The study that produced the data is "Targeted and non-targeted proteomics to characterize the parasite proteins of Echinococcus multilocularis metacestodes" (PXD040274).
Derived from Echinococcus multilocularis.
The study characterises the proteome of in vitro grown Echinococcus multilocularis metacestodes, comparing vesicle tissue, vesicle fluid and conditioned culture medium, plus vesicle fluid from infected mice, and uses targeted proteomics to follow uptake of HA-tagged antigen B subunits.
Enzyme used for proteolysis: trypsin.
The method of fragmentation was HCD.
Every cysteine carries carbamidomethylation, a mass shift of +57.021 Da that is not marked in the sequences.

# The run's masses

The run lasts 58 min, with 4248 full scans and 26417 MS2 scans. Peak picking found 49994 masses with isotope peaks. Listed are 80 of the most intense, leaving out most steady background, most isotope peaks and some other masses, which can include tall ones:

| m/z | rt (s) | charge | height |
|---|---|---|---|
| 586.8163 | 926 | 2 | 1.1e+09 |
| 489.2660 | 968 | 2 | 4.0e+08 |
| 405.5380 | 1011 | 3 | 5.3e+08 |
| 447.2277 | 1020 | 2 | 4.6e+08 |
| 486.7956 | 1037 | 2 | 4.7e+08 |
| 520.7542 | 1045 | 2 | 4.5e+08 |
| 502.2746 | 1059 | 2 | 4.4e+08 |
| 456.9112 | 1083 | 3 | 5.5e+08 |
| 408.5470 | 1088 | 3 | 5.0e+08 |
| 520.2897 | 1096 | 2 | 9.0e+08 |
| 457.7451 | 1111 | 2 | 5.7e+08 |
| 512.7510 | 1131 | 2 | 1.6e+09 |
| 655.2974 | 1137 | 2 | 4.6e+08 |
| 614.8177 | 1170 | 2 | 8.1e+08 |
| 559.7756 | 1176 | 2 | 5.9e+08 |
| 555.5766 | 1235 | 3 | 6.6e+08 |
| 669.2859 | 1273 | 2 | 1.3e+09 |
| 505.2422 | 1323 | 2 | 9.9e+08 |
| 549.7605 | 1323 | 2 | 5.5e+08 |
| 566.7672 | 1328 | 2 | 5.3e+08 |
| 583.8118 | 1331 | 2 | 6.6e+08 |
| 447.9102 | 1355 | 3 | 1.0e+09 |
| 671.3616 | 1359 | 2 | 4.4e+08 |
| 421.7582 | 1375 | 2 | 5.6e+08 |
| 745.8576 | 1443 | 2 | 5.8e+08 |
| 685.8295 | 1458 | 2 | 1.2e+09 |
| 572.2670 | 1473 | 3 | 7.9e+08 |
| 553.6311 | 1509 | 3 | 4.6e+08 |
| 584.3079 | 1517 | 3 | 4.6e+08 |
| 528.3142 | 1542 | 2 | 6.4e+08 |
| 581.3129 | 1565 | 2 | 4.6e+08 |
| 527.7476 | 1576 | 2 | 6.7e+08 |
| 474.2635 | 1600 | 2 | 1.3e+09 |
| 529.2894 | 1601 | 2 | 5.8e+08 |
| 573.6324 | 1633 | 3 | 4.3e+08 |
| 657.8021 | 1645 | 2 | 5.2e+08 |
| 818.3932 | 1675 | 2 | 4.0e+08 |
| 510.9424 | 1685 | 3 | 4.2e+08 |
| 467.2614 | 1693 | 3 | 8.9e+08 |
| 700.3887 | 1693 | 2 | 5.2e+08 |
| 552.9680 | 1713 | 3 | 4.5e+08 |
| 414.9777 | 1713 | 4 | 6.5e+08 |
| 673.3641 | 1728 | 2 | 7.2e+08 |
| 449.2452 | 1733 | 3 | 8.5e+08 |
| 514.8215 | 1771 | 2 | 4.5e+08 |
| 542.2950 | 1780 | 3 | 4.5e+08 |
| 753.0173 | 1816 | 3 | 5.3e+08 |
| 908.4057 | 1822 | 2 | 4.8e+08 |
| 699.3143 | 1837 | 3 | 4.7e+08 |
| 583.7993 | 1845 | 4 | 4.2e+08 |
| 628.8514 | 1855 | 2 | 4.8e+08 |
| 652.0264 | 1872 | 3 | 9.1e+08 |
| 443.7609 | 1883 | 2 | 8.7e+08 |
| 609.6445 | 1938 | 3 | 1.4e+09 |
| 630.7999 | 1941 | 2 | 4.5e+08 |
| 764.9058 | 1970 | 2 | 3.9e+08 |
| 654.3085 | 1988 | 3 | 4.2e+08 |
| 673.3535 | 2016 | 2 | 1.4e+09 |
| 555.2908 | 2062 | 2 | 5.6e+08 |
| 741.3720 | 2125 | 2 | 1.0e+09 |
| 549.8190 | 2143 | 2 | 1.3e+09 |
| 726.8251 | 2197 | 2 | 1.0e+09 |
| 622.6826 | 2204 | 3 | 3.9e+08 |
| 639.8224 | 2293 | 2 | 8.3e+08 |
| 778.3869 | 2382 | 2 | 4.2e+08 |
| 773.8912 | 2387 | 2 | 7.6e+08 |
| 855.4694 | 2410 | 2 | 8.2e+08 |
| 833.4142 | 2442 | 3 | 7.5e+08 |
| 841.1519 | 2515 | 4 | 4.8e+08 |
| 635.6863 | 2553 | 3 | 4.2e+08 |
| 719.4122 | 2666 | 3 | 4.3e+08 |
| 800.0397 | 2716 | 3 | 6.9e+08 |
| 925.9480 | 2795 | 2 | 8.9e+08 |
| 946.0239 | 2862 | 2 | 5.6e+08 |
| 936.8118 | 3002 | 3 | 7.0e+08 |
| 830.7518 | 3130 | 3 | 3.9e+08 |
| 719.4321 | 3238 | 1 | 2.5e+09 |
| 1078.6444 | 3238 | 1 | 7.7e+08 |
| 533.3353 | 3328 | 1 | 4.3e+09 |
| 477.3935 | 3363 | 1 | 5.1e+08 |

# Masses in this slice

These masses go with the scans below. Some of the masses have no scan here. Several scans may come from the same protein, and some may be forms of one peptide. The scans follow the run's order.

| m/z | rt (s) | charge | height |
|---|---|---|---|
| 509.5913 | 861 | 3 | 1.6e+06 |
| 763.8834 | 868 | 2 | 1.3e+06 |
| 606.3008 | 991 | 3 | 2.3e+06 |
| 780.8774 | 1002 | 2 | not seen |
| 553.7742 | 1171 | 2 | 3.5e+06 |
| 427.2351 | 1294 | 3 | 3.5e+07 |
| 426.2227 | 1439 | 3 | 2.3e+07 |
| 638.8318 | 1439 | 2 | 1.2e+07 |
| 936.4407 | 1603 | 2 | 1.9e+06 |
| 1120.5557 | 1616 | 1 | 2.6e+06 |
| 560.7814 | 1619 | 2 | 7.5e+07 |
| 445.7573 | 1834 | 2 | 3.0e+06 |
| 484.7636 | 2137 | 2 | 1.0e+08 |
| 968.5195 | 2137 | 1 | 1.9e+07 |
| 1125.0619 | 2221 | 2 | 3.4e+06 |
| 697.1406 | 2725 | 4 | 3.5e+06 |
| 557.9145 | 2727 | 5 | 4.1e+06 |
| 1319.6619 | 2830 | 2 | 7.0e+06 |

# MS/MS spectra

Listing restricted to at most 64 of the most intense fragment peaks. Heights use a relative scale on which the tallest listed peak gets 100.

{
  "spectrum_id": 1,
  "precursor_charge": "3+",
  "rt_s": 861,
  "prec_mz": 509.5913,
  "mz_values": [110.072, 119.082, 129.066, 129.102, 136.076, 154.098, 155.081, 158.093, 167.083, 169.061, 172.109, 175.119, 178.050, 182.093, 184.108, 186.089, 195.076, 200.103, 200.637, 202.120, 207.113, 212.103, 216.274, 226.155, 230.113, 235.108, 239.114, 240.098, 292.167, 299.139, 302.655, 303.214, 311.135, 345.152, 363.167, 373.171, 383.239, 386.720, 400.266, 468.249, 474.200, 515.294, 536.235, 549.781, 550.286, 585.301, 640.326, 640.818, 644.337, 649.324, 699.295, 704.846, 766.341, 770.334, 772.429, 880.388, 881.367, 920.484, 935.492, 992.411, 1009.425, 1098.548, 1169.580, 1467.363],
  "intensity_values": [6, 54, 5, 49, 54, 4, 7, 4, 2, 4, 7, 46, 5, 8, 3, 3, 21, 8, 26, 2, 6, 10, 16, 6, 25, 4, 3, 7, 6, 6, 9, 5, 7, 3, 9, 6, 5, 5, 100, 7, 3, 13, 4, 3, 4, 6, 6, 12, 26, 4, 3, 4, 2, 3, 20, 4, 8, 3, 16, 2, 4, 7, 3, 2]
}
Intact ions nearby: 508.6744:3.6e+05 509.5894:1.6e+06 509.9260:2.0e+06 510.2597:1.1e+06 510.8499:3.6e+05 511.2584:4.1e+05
Call: TQQAYYKEDPKR
Chance of being right: 0.99
Source protein: Alpha-1,4 glucan phosphorylase (EmuJ_000501600, A0A068Y3L6)
Ion assignments: imm(Y) (136.08), y1-NH3 (158.09), internal QA-CO (172.11), y1 (175.12), internal QA (200.10), y3++ (200.64), a2 (202.12), internal AY-CO (207.11), b2-H2O (212.10), internal PK (226.16), b2 (230.11), internal AY (235.11), internal YK (292.17), y2 (303.21), internal QAY (363.17), internal KED (373.17), y3-NH3 (383.24), y6++ (386.72), y3 (400.27), y7++ (468.25), y4 (515.29), internal YKED (536.24), y8++ (549.78), y8++ isotope (550.29), y9++ (585.30), y10-H2O++ (640.33), y10-NH3++ (640.82), y5 (644.34), y10++ (649.32), y11-NH3++ (704.85), y6 (772.43), y7 (935.49), y8 (1098.55)

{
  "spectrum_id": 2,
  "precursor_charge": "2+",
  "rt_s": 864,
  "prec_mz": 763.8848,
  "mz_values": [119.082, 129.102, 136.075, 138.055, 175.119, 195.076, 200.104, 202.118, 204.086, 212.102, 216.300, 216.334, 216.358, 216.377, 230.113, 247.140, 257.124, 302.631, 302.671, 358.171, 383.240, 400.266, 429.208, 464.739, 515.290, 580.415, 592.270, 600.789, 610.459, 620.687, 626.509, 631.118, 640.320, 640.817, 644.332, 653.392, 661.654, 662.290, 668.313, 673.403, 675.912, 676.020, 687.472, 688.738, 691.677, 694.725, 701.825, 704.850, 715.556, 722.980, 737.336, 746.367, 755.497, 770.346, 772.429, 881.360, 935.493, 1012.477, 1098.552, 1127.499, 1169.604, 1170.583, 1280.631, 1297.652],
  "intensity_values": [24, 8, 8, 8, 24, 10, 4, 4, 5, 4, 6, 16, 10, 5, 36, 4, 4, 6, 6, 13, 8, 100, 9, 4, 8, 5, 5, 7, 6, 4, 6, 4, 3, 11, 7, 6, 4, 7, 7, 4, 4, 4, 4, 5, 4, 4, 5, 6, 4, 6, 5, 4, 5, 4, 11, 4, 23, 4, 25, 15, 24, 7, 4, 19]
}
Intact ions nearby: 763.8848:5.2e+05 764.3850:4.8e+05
The same neutral mass as scan 1, at another charge and at about the same time. Recurring here: that scan's b2, y1, y3, y4, y5, y6, y7 and y8.
Call: TQQAYYKEDPKR
Chance of being right: 0.99
Source protein: Alpha-1,4 glucan phosphorylase (EmuJ_000501600, A0A068Y3L6)
Ion assignments: imm(Y) (136.08), y1 (175.12), internal QA (200.10), a2 (202.12), b2-H2O (212.10), b2 (230.11), internal QQ (257.12), b3 (358.17), y3-NH3 (383.24), y3 (400.27), b4 (429.21), y4 (515.29), b5 (592.27), y10-H2O++ (640.32), y10-NH3++ (640.82), y5 (644.33), b11-NH3++ (668.31), y11-NH3++ (704.85), y6 (772.43), y7 (935.49), b8 (1012.48), y8 (1098.55), b9 (1127.50), y9 (1169.60), y10-NH3 (1280.63), y10 (1297.65)

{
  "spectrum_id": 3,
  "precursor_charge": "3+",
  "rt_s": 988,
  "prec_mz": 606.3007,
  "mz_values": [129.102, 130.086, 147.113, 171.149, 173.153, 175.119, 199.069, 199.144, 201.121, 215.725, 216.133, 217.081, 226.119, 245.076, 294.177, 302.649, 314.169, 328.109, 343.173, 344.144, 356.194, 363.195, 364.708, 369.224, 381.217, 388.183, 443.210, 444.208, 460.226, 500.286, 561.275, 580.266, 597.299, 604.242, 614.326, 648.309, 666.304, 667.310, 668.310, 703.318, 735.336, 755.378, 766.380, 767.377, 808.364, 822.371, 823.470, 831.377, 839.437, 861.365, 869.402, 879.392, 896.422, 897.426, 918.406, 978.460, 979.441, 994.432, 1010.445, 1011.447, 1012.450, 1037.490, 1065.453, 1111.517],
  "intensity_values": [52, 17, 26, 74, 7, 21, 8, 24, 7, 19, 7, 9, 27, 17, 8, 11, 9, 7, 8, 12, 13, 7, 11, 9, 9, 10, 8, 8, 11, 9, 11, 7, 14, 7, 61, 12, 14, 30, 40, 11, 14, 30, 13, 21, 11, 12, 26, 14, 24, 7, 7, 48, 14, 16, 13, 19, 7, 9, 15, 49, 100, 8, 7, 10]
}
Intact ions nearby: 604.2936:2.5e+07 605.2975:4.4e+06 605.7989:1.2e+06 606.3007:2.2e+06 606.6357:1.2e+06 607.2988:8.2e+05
Call: TRLENPQVGSSSTGNNR
Chance of being right: 0.99
Source protein: Heterolocus tagous nuclear ribonucleoprotein C (EmuJ_000088300, A0A087VY84)
Ion assignments: y1 (175.12), b6++ (356.19), y4 (460.23), b4 (500.29), y5 (561.28), b5-NH3 (597.30), b5 (614.33), y6 (648.31), y7 (735.34), y8 (822.37), b7 (839.44), y9 (879.39), y10 (978.46)

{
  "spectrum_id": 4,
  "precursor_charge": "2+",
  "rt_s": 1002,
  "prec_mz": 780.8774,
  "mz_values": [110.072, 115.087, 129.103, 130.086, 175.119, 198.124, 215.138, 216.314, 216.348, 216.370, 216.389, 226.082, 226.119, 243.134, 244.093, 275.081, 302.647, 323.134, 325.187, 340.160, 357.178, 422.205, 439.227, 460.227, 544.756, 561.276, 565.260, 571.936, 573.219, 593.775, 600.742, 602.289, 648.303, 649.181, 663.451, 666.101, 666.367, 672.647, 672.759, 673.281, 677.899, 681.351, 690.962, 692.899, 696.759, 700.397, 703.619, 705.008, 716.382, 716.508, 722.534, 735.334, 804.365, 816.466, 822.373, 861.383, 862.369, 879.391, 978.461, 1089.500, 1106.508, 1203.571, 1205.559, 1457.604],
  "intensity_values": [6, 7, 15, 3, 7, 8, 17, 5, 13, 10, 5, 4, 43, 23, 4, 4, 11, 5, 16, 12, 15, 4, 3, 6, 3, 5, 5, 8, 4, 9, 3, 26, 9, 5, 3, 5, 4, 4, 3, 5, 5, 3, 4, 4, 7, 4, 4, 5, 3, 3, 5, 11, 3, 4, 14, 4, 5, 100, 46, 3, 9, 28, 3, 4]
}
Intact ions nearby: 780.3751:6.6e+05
Call: LENPQVGSSSTGNNR picked at isotope +1
Chance of being right: 0.99
Source protein: Heterolocus tagous nuclear ribonucleoprotein C (EmuJ_000088300, A0A087VY84)
Ion assignments: y1 (175.12), internal PQ-CO (198.12), a2 (215.14), internal EN-H2O (226.08), internal PQ (226.12), b2 (243.13), internal EN (244.09), internal PQV (325.19), internal NPQ (340.16), b3 (357.18), internal NPQV (439.23), y4 (460.23), y11-H2O++ (544.76), y5 (561.28), b5-NH3 (565.26), y12-NH3++ (593.78), y12++ (602.29), y6 (648.30), b6 (681.35), y7 (735.33), y8-H2O (804.37), y8 (822.37), y9-H2O (861.38), y9-NH3 (862.37), y9 (879.39), y10 (978.46), y11-NH3 (1089.50), y11 (1106.51), y12 (1203.57)

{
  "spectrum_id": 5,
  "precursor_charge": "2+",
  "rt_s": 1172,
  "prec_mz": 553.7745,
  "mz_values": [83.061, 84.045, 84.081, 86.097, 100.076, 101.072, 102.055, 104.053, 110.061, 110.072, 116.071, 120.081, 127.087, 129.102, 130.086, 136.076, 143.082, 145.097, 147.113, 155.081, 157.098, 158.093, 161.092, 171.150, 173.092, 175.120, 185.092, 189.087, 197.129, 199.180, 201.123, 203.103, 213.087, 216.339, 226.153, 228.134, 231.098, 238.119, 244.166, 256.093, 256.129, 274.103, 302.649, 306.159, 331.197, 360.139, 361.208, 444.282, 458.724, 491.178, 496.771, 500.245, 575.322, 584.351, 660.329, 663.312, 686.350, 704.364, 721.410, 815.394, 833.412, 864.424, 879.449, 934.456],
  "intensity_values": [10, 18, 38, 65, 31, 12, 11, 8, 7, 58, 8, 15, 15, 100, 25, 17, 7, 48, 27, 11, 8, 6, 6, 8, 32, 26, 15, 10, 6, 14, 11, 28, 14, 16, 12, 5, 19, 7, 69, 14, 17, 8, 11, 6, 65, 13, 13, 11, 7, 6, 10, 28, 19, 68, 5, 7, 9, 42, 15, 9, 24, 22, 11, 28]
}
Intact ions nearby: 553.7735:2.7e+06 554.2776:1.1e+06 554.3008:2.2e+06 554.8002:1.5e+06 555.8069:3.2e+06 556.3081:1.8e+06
Call: ATTEEMISPK
Chance of being right: 0.99
Source protein: Phosphatidylinositol binding clathrin assembly (EmuJ_001107500, A0A068YFF8)
Ion assignments: imm(E-H2O) (84.05), imm(K-NH3) (84.08), imm(L/I) (86.10), imm(E) (102.06), imm(M) (104.05), y1-H2O (129.10), y1-NH3 (130.09), a2 (145.10), y1 (147.11), b2-H2O (155.08), b2 (173.09), y2-H2O (226.15), y2 (244.17), b3-H2O (256.13), y3 (331.20), internal TEE (360.14), y4 (444.28), y8-H2O++ (458.72), internal TEEM (491.18), y5 (575.32), y6-H2O (686.35), y6 (704.36), y7-H2O (815.39), y7 (833.41), y8 (934.46)

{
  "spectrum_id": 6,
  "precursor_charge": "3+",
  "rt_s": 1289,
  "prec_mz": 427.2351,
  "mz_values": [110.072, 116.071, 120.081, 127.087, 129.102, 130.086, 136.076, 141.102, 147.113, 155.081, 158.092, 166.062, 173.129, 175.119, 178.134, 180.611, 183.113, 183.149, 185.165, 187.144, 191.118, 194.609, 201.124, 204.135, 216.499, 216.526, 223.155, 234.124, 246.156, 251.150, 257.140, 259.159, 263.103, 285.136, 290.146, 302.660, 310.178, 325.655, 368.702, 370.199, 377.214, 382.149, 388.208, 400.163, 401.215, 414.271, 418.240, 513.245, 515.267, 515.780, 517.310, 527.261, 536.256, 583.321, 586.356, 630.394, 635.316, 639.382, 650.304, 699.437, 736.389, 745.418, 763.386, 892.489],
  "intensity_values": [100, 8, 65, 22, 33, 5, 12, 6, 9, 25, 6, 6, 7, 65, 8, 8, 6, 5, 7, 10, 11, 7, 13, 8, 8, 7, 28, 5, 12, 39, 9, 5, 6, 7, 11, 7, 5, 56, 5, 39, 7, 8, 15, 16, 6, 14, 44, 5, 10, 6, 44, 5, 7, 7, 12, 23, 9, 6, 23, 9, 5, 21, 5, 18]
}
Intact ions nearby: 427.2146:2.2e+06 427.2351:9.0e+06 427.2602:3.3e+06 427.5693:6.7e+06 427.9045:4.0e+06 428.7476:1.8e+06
Call: HLHFDIVKDR
Chance of being right: 0.99
Source protein: Alpha-1,4 glucan phosphorylase (EmuJ_000501600, A0A068Y3L6)
Ion assignments: imm(H) (110.07), imm(F) (120.08), y1-NH3 (158.09), y1 (175.12), b3++ (194.61), a2 (223.16), b2 (251.15), internal HF-CO (257.14), y4++ (259.16), internal FD (263.10), internal HF (285.14), y2 (290.15), b5++ (325.66), b3-H2O (370.20), b3 (388.21), internal HFD (400.16), y3-NH3 (401.22), y3 (418.24), internal LHFD (513.25), y4 (517.31), y5 (630.39), b5 (650.30), y6 (745.42), b6 (763.39), y7 (892.49)

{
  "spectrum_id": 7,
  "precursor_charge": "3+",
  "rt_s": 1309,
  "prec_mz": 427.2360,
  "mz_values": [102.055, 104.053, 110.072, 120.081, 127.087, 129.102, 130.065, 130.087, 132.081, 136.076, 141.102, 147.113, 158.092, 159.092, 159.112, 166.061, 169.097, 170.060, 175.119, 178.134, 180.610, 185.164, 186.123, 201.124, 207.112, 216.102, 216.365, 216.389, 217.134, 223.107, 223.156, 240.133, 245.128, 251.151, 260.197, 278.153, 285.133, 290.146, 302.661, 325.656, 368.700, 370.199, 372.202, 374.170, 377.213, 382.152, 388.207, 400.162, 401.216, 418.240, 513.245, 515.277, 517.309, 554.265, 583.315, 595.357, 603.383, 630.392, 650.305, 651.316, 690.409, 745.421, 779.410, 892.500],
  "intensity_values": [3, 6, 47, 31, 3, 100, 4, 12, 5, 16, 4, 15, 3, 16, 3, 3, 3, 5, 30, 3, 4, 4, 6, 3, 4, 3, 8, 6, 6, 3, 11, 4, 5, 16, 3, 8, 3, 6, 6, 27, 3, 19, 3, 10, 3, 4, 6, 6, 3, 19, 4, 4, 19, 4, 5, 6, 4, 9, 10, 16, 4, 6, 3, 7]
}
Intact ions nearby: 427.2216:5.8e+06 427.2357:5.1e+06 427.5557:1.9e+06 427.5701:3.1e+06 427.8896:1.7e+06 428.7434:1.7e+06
Same precursor as scan 6 and at about the same time. Shared peaks include scan 6's b5, b5++, y1, y2, y3, y4, y5 and y6.
Call: HLHFDIVKDR
Chance of being right: 0.99
Source protein: Alpha-1,4 glucan phosphorylase (EmuJ_000501600, A0A068Y3L6)
Ion assignments: imm(H) (110.07), imm(F) (120.08), y1-NH3 (158.09), y1 (175.12), a2 (223.16), b2 (251.15), internal HF (285.13), y2 (290.15), b5++ (325.66), b3-H2O (370.20), b3 (388.21), internal HFD (400.16), y3-NH3 (401.22), y3 (418.24), internal LHFD (513.25), y8++ (515.28), y4 (517.31), y5 (630.39), b5 (650.31), y6 (745.42)
Likely also present: GKWEKPFEMK (3+), giving y1 (147.11), b2 (186.12), y2 (278.15), b3 (372.20), y4 (554.27), y5 (651.32), y6 (779.41)

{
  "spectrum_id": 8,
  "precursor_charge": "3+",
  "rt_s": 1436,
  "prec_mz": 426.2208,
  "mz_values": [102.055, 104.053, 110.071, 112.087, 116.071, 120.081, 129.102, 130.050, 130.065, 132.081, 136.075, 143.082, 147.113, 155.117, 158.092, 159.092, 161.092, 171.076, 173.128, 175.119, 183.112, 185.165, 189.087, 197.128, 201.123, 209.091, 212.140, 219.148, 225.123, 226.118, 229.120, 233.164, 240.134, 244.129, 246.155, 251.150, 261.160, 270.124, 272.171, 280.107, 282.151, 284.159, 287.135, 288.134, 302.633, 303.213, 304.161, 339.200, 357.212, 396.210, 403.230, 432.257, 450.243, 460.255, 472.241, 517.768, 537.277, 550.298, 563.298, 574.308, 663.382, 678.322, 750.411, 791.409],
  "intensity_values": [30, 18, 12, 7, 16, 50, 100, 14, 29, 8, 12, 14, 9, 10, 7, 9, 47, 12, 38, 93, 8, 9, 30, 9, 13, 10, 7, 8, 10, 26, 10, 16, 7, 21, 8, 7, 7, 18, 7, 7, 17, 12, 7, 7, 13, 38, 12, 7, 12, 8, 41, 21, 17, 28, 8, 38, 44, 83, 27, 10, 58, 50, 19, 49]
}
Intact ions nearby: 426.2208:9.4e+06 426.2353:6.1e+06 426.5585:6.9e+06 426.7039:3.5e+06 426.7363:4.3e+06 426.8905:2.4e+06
Call: (ac)-SLDKLDMEKR
Chance of being right: 0.90
Source protein: Alpha-1,4 glucan phosphorylase (EmuJ_000501600, A0A068Y3L6)
Ion assignments: a1 (102.06), imm(M) (104.05), imm(R-NH3) (112.09), b1 (130.05), y1-NH3 (158.09), y1 (175.12), b2-H2O (225.12), y4++ (282.15), y2 (303.21), internal LDK (357.21), y6++ (396.21), y3 (432.26), y7++ (460.26), internal DKLD (472.24), y8++ (517.77), y4 (563.30), y9++ (574.31), y5 (678.32), y6 (791.41)
Likely also present: TSLFVER (2+), giving b2 (189.09), y2 (304.16), y3 (403.23), y4 (550.30), y5 (663.38), y6 (750.41)

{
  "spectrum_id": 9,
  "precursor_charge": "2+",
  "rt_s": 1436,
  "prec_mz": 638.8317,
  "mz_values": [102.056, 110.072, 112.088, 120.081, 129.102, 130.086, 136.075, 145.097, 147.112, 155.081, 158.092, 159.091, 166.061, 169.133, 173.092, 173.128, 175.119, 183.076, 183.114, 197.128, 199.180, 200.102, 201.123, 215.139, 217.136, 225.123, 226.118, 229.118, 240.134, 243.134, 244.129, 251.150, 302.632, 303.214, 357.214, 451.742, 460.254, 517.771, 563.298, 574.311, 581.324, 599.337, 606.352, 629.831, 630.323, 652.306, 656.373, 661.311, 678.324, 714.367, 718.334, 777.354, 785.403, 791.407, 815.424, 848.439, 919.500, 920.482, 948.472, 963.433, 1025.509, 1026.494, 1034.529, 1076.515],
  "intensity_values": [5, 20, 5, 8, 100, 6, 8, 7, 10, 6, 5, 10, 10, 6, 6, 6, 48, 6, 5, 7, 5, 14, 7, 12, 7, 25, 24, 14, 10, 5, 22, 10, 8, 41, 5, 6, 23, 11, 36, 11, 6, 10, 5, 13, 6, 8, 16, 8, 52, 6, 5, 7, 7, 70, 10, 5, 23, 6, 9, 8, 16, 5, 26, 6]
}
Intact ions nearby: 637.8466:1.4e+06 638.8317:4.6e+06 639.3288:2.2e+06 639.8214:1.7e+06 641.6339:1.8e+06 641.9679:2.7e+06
Same neutral mass as scan 8, at another charge and at about the same time. Recurring here: scan 8's y1, y2, y4, y5, y6, y7++, y8++ and y9++.
Call: (ac)-SLDKLDMEKR
Chance of being right: 0.99
Source protein: Alpha-1,4 glucan phosphorylase (EmuJ_000501600, A0A068Y3L6)
Ion assignments: a1 (102.06), imm(R-NH3) (112.09), y1-NH3 (158.09), y1 (175.12), internal LD-CO (201.12), a2 (215.14), b2-H2O (225.12), internal LD (229.12), b2 (243.13), internal DK (244.13), y2 (303.21), internal LDK (357.21), y7-NH3++ (451.74), y7++ (460.25), y8++ (517.77), y4 (563.30), y9++ (574.31), b5-H2O (581.32), b5 (599.34), parent-H2O++ (629.83), parent-NH3++ (630.32), y5 (678.32), b6 (714.37), y6 (791.41), y7 (919.50), y8 (1034.53)

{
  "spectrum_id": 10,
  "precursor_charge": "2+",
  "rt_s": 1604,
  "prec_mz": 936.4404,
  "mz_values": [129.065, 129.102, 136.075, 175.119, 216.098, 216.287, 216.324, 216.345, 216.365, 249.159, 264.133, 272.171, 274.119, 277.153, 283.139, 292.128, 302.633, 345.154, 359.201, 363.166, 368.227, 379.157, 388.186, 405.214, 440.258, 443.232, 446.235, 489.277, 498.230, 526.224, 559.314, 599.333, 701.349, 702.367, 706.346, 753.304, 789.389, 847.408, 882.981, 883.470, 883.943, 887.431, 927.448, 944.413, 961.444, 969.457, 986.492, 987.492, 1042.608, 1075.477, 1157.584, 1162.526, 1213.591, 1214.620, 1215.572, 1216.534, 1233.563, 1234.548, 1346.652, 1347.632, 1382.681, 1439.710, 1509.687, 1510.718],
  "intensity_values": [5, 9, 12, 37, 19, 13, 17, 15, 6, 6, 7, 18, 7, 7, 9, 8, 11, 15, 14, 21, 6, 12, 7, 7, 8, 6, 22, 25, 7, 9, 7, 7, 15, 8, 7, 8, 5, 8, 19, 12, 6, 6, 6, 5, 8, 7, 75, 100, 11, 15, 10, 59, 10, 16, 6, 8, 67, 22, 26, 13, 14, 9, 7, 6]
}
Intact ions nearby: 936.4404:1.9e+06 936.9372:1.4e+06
Call: FSQYLASNNCQLSSPR
Chance of being right: 0.99
Source protein: Phosphatidylinositol binding clathrin assembly (EmuJ_001107500, A0A068YFF8)
Ion assignments: imm(Y) (136.08), y1 (175.12), y2 (272.17), b3-H2O (345.15), y3 (359.20), b3 (363.17), internal QYL (405.21), y4 (446.24), b4 (526.22), y5 (559.31), y7 (847.41), parent-H2O++ (927.45), y8-NH3 (944.41), y8 (961.44), y9 (1075.48), y10 (1162.53), y11-H2O (1215.57), y11-NH3 (1216.53), y11 (1233.56), y12 (1346.65), y13 (1509.69)

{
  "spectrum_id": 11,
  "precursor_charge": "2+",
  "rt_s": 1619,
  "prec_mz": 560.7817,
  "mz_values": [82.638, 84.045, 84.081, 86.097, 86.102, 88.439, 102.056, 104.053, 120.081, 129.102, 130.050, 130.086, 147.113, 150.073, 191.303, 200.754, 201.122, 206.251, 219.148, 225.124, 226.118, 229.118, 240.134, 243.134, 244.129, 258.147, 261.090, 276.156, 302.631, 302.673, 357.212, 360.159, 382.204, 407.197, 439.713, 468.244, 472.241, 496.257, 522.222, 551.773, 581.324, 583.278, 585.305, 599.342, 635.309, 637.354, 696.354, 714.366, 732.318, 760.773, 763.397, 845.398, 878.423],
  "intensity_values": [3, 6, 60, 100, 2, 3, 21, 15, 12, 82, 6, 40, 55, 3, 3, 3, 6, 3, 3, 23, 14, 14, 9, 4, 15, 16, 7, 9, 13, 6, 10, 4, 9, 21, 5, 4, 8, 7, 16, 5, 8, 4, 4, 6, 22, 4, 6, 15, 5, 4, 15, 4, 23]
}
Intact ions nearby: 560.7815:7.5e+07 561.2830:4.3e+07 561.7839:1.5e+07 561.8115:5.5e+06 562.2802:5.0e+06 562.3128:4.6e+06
Relative to scan 8, this peptide measures about 156.09 Da lighter. The peaks in common include scan 8's b1. Moved by the same mass, divided by the ion's charge: scan 8's y4 to 407.20 (y3 here), y5 to 522.22 (y4 here), y6 to 635.31 (y5 here), y7++ to 382.20 (y6++ here), y8++ to 439.71 (y7++ here).
Call: (ac)-SLDKLDMEK
Chance of being right: 0.99
Source protein: Alpha-1,4 glucan phosphorylase (EmuJ_000501600, A0A068Y3L6)
Ion assignments: imm(E-H2O) (84.05), imm(K-NH3) (84.08), imm(L/I) (86.10), a1 (102.06), imm(M) (104.05), y1-H2O (129.10), b1 (130.05), y1-NH3 (130.09), y1 (147.11), internal LD-CO (201.12), b2-H2O (225.12), internal LD (229.12), b2 (243.13), internal DK (244.13), y2-H2O (258.15), internal ME (261.09), y2 (276.16), internal LDK (357.21), internal LDM (360.16), y6++ (382.20), y3 (407.20), y7++ (439.71), b4-H2O (468.24), internal DKLD (472.24), y8++ (496.26), y4 (522.22), parent-H2O++ (551.77), b5-H2O (581.32), b5 (599.34), y5 (635.31), b6-H2O (696.35), b6 (714.37), y6 (763.40), b7 (845.40), y7 (878.42)

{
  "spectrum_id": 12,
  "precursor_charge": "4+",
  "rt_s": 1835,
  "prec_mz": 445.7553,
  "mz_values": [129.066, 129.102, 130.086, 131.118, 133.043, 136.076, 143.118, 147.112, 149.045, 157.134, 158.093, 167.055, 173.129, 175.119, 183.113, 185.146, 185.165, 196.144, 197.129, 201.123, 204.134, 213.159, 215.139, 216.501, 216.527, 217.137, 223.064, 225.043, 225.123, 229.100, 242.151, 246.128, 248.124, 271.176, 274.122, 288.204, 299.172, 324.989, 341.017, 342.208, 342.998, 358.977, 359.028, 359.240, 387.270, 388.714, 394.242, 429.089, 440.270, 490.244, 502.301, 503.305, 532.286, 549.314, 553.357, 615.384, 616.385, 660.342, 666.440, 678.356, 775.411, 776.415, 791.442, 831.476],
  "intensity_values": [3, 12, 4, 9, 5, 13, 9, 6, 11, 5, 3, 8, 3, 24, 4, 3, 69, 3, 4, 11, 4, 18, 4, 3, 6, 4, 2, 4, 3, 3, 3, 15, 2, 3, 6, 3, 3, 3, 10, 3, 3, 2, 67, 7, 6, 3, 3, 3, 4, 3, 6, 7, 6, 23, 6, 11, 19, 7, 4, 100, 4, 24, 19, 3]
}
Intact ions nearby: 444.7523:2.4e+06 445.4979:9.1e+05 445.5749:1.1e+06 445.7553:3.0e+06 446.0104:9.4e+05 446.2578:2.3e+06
Call: no reliable match

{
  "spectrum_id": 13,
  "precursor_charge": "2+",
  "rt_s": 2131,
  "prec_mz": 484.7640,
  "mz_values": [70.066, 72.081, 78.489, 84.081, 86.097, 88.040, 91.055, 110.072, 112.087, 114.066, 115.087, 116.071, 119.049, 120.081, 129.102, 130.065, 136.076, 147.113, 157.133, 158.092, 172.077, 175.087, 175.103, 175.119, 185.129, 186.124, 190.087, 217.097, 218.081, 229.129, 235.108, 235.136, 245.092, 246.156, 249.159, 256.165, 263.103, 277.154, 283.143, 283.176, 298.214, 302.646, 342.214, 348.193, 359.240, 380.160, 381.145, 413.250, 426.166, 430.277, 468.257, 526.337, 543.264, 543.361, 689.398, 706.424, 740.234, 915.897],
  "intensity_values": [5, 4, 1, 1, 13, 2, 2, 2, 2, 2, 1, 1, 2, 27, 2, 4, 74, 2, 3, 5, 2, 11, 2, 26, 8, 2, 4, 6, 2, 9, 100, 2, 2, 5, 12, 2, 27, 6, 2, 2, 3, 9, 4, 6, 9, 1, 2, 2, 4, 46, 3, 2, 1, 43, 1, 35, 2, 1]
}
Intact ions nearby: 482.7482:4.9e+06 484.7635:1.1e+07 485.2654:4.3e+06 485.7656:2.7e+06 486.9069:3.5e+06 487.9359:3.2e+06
Call: DFYLALAR
Chance of being right: 0.99
Source protein: Alpha-1,4 glucan phosphorylase (EmuJ_000501600, A0A068Y3L6)
Ion assignments: imm(L/I) (86.10), a1 (88.04), imm(R-NH3) (112.09), imm(F) (120.08), imm(Y) (136.08), internal LA-CO (157.13), y1-NH3 (158.09), y1 (175.12), internal LA (185.13), y2-NH3 (229.13), a2 (235.11), b2-H2O (245.09), y2 (246.16), internal YL-CO (249.16), internal ALA (256.17), b2 (263.10), internal YL (277.15), internal LAL (298.21), y3-NH3 (342.21), internal YLA (348.19), y3 (359.24), y4-NH3 (413.25), b3 (426.17), y4 (430.28), y5-NH3 (526.34), y5 (543.36), y6-NH3 (689.40), y6 (706.42)

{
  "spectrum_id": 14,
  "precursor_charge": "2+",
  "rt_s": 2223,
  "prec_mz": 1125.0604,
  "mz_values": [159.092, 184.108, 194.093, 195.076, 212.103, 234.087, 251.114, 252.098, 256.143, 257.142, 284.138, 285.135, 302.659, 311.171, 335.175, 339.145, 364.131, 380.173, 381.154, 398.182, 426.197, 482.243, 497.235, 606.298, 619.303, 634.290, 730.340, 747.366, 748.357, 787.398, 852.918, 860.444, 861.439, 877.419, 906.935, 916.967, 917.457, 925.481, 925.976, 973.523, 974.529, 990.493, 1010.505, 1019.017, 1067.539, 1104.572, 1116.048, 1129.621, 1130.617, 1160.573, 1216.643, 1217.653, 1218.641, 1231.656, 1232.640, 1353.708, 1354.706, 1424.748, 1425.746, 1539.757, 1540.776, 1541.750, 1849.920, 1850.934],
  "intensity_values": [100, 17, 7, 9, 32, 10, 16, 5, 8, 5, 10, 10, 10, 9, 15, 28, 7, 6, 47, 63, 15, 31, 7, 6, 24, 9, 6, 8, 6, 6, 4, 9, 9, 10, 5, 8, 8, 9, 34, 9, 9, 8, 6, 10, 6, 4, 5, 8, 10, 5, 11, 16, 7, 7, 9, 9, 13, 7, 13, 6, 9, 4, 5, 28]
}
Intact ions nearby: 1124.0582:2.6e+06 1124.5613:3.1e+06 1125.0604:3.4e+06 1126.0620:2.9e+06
Call: unknown

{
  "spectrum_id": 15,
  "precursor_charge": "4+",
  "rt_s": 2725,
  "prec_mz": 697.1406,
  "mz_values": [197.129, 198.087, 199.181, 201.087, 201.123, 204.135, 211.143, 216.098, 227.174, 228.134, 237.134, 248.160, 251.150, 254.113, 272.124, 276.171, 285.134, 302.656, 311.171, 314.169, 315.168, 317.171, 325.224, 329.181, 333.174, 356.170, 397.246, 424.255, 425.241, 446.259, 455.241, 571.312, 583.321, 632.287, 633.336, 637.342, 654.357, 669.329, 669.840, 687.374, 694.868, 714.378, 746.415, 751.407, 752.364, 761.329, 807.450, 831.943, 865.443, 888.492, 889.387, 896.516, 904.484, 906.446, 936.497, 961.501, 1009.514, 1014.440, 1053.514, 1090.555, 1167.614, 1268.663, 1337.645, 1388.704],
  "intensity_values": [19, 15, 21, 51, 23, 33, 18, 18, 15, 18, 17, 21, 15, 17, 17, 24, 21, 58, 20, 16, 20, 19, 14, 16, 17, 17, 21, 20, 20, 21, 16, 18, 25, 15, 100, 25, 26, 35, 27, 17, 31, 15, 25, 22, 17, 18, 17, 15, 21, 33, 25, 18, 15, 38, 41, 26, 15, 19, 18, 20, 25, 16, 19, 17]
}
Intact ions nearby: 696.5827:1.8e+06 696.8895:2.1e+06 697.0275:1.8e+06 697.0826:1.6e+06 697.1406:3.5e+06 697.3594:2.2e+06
Call: QSLIFKPVPSSVLNALEGHLAHLEGK picked at isotope +1
Chance of being right: 0.90
Source protein: Phosphatidylinositol binding clathrin assembly (EmuJ_001107500, A0A068YFF8)
Ion assignments: b2-H2O (198.09), y2 (204.14), b2 (216.10), internal PSS-H2O (254.11), internal PSS (272.12), b3-H2O (311.17), internal ALE (314.17), y3-H2O (315.17), internal KPV (325.22), b3 (329.18), y3 (333.17), b4-H2O (424.26), b4-NH3 (425.24), y4 (446.26), y5 (583.32), y6-NH3 (637.34), y6 (654.36), y13++ (694.87), y14++ (751.41), b8-NH3 (896.52), y8 (904.48), y18++ (936.50), y10 (1090.56), y13 (1388.70)

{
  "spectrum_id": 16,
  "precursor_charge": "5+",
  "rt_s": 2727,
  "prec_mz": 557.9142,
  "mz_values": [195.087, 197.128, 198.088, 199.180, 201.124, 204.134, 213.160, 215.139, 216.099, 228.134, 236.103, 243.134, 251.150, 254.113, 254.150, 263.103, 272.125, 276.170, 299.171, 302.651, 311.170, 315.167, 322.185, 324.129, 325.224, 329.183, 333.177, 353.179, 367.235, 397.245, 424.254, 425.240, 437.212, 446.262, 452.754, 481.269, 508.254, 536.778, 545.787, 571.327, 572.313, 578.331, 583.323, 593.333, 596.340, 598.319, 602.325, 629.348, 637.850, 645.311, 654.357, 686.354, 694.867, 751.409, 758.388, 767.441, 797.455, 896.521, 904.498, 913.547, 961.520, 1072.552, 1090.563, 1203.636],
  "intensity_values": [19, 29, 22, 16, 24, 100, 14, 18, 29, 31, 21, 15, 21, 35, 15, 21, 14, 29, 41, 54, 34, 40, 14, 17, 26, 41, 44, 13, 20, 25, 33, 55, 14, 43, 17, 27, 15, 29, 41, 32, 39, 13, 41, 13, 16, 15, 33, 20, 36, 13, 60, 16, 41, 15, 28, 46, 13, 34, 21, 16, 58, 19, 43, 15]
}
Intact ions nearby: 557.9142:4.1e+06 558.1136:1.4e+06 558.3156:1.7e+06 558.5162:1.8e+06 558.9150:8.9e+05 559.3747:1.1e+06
Call: QSLIFKPVPSSVLNALEGHLAHLEGK picked at isotope +1
Chance of being right: 0.99
Source protein: Phosphatidylinositol binding clathrin assembly (EmuJ_001107500, A0A068YFF8)
Ion assignments: internal GH (195.09), internal PV (197.13), b2-H2O (198.09), internal SL (201.12), y2 (204.13), internal VL (213.16), internal LE-CO (215.14), b2 (216.10), internal LN (228.13), internal LE (243.13), internal HL (251.15), internal PSS-H2O (254.11), internal PSS (272.13), internal FK (276.17), internal LNA (299.17), b3-H2O (311.17), y3-H2O (315.17), internal HLA (322.19), internal EGH (324.13), internal KPV (325.22), b3 (329.18), y3 (333.18), b4-H2O (424.25), b4-NH3 (425.24), internal LEGH (437.21), y4 (446.26), y8++ (452.75), y9++ (481.27), y10-H2O++ (536.78), y10++ (545.79), b5-H2O (571.33), b5-NH3 (572.31), y5 (583.32), internal PSSVLN (598.32), y11++ (602.33), y12++ (637.85), y6 (654.36), y13-NH3++ (686.35), y13++ (694.87), y14++ (751.41), y7 (767.44), b7-NH3 (797.46), b8-NH3 (896.52), y8 (904.50), b8 (913.55), y9 (961.52), y10-H2O (1072.55), y10 (1090.56), y11 (1203.64)

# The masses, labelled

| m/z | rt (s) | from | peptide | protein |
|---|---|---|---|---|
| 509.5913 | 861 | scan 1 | TQQAYYKEDPKR | Alpha-1,4 glucan phosphorylase (A0A068Y3L6) |
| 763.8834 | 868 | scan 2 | TQQAYYKEDPKR | Alpha-1,4 glucan phosphorylase (A0A068Y3L6) |
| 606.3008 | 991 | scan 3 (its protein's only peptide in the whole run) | TRLENPQVGSSSTGNNR | Heterolocus tagous nuclear ribonucleoprotein C (A0A087VY84) (rests on one peptide) |
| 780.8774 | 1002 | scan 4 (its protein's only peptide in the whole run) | LENPQVGSSSTGNNR picked at isotope +1 | Heterolocus tagous nuclear ribonucleoprotein C (A0A087VY84) (rests on one peptide) |
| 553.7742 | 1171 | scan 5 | ATTEEMISPK | Phosphatidylinositol binding clathrin assembly (A0A068YFF8) |
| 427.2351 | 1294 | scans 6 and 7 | HLHFDIVKDR | Alpha-1,4 glucan phosphorylase (A0A068Y3L6) |
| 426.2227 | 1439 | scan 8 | (ac)-SLDKLDMEKR | Alpha-1,4 glucan phosphorylase (A0A068Y3L6) |
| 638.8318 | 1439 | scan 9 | (ac)-SLDKLDMEKR | Alpha-1,4 glucan phosphorylase (A0A068Y3L6) |
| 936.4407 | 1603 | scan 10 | FSQYLASNNCQLSSPR | Phosphatidylinositol binding clathrin assembly (A0A068YFF8) |
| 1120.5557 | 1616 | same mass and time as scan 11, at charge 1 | (ac)-SLDKLDMEK | Alpha-1,4 glucan phosphorylase (A0A068Y3L6) |
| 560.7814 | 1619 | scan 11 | (ac)-SLDKLDMEK | Alpha-1,4 glucan phosphorylase (A0A068Y3L6) |
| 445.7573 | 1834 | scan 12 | unlabelled | - |
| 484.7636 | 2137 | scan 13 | DFYLALAR | Alpha-1,4 glucan phosphorylase (A0A068Y3L6) |
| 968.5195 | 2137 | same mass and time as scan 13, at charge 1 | DFYLALAR | Alpha-1,4 glucan phosphorylase (A0A068Y3L6) |
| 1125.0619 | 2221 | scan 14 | unlabelled | - |
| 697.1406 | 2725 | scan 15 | QSLIFKPVPSSVLNALEGHLAHLEGK picked at isotope +1 | Phosphatidylinositol binding clathrin assembly (A0A068YFF8) |
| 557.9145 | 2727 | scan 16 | QSLIFKPVPSSVLNALEGHLAHLEGK picked at isotope +1 | Phosphatidylinositol binding clathrin assembly (A0A068YFF8) |
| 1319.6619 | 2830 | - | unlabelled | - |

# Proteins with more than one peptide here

- Scans 1, 2, 6, 7, 8, 9, 11 and 13: 5 peptides of Alpha-1,4 glucan phosphorylase (EmuJ_000501600, A0A068Y3L6). These scans cover residues 2-11, 35-44, 51-58 and 71-82 of its 852 residues.
- Scans 3 and 4: 2 peptides of Heterolocus tagous nuclear ribonucleoprotein C (EmuJ_000088300, A0A087VY84). These scans cover residues 201-217 of its 487 residues.
- Scans 5, 10, 15 and 16: 3 peptides of Phosphatidylinositol binding clathrin assembly (EmuJ_001107500, A0A068YFF8). These scans cover residues 41-50, 105-120 and 282-307 of its 654 residues.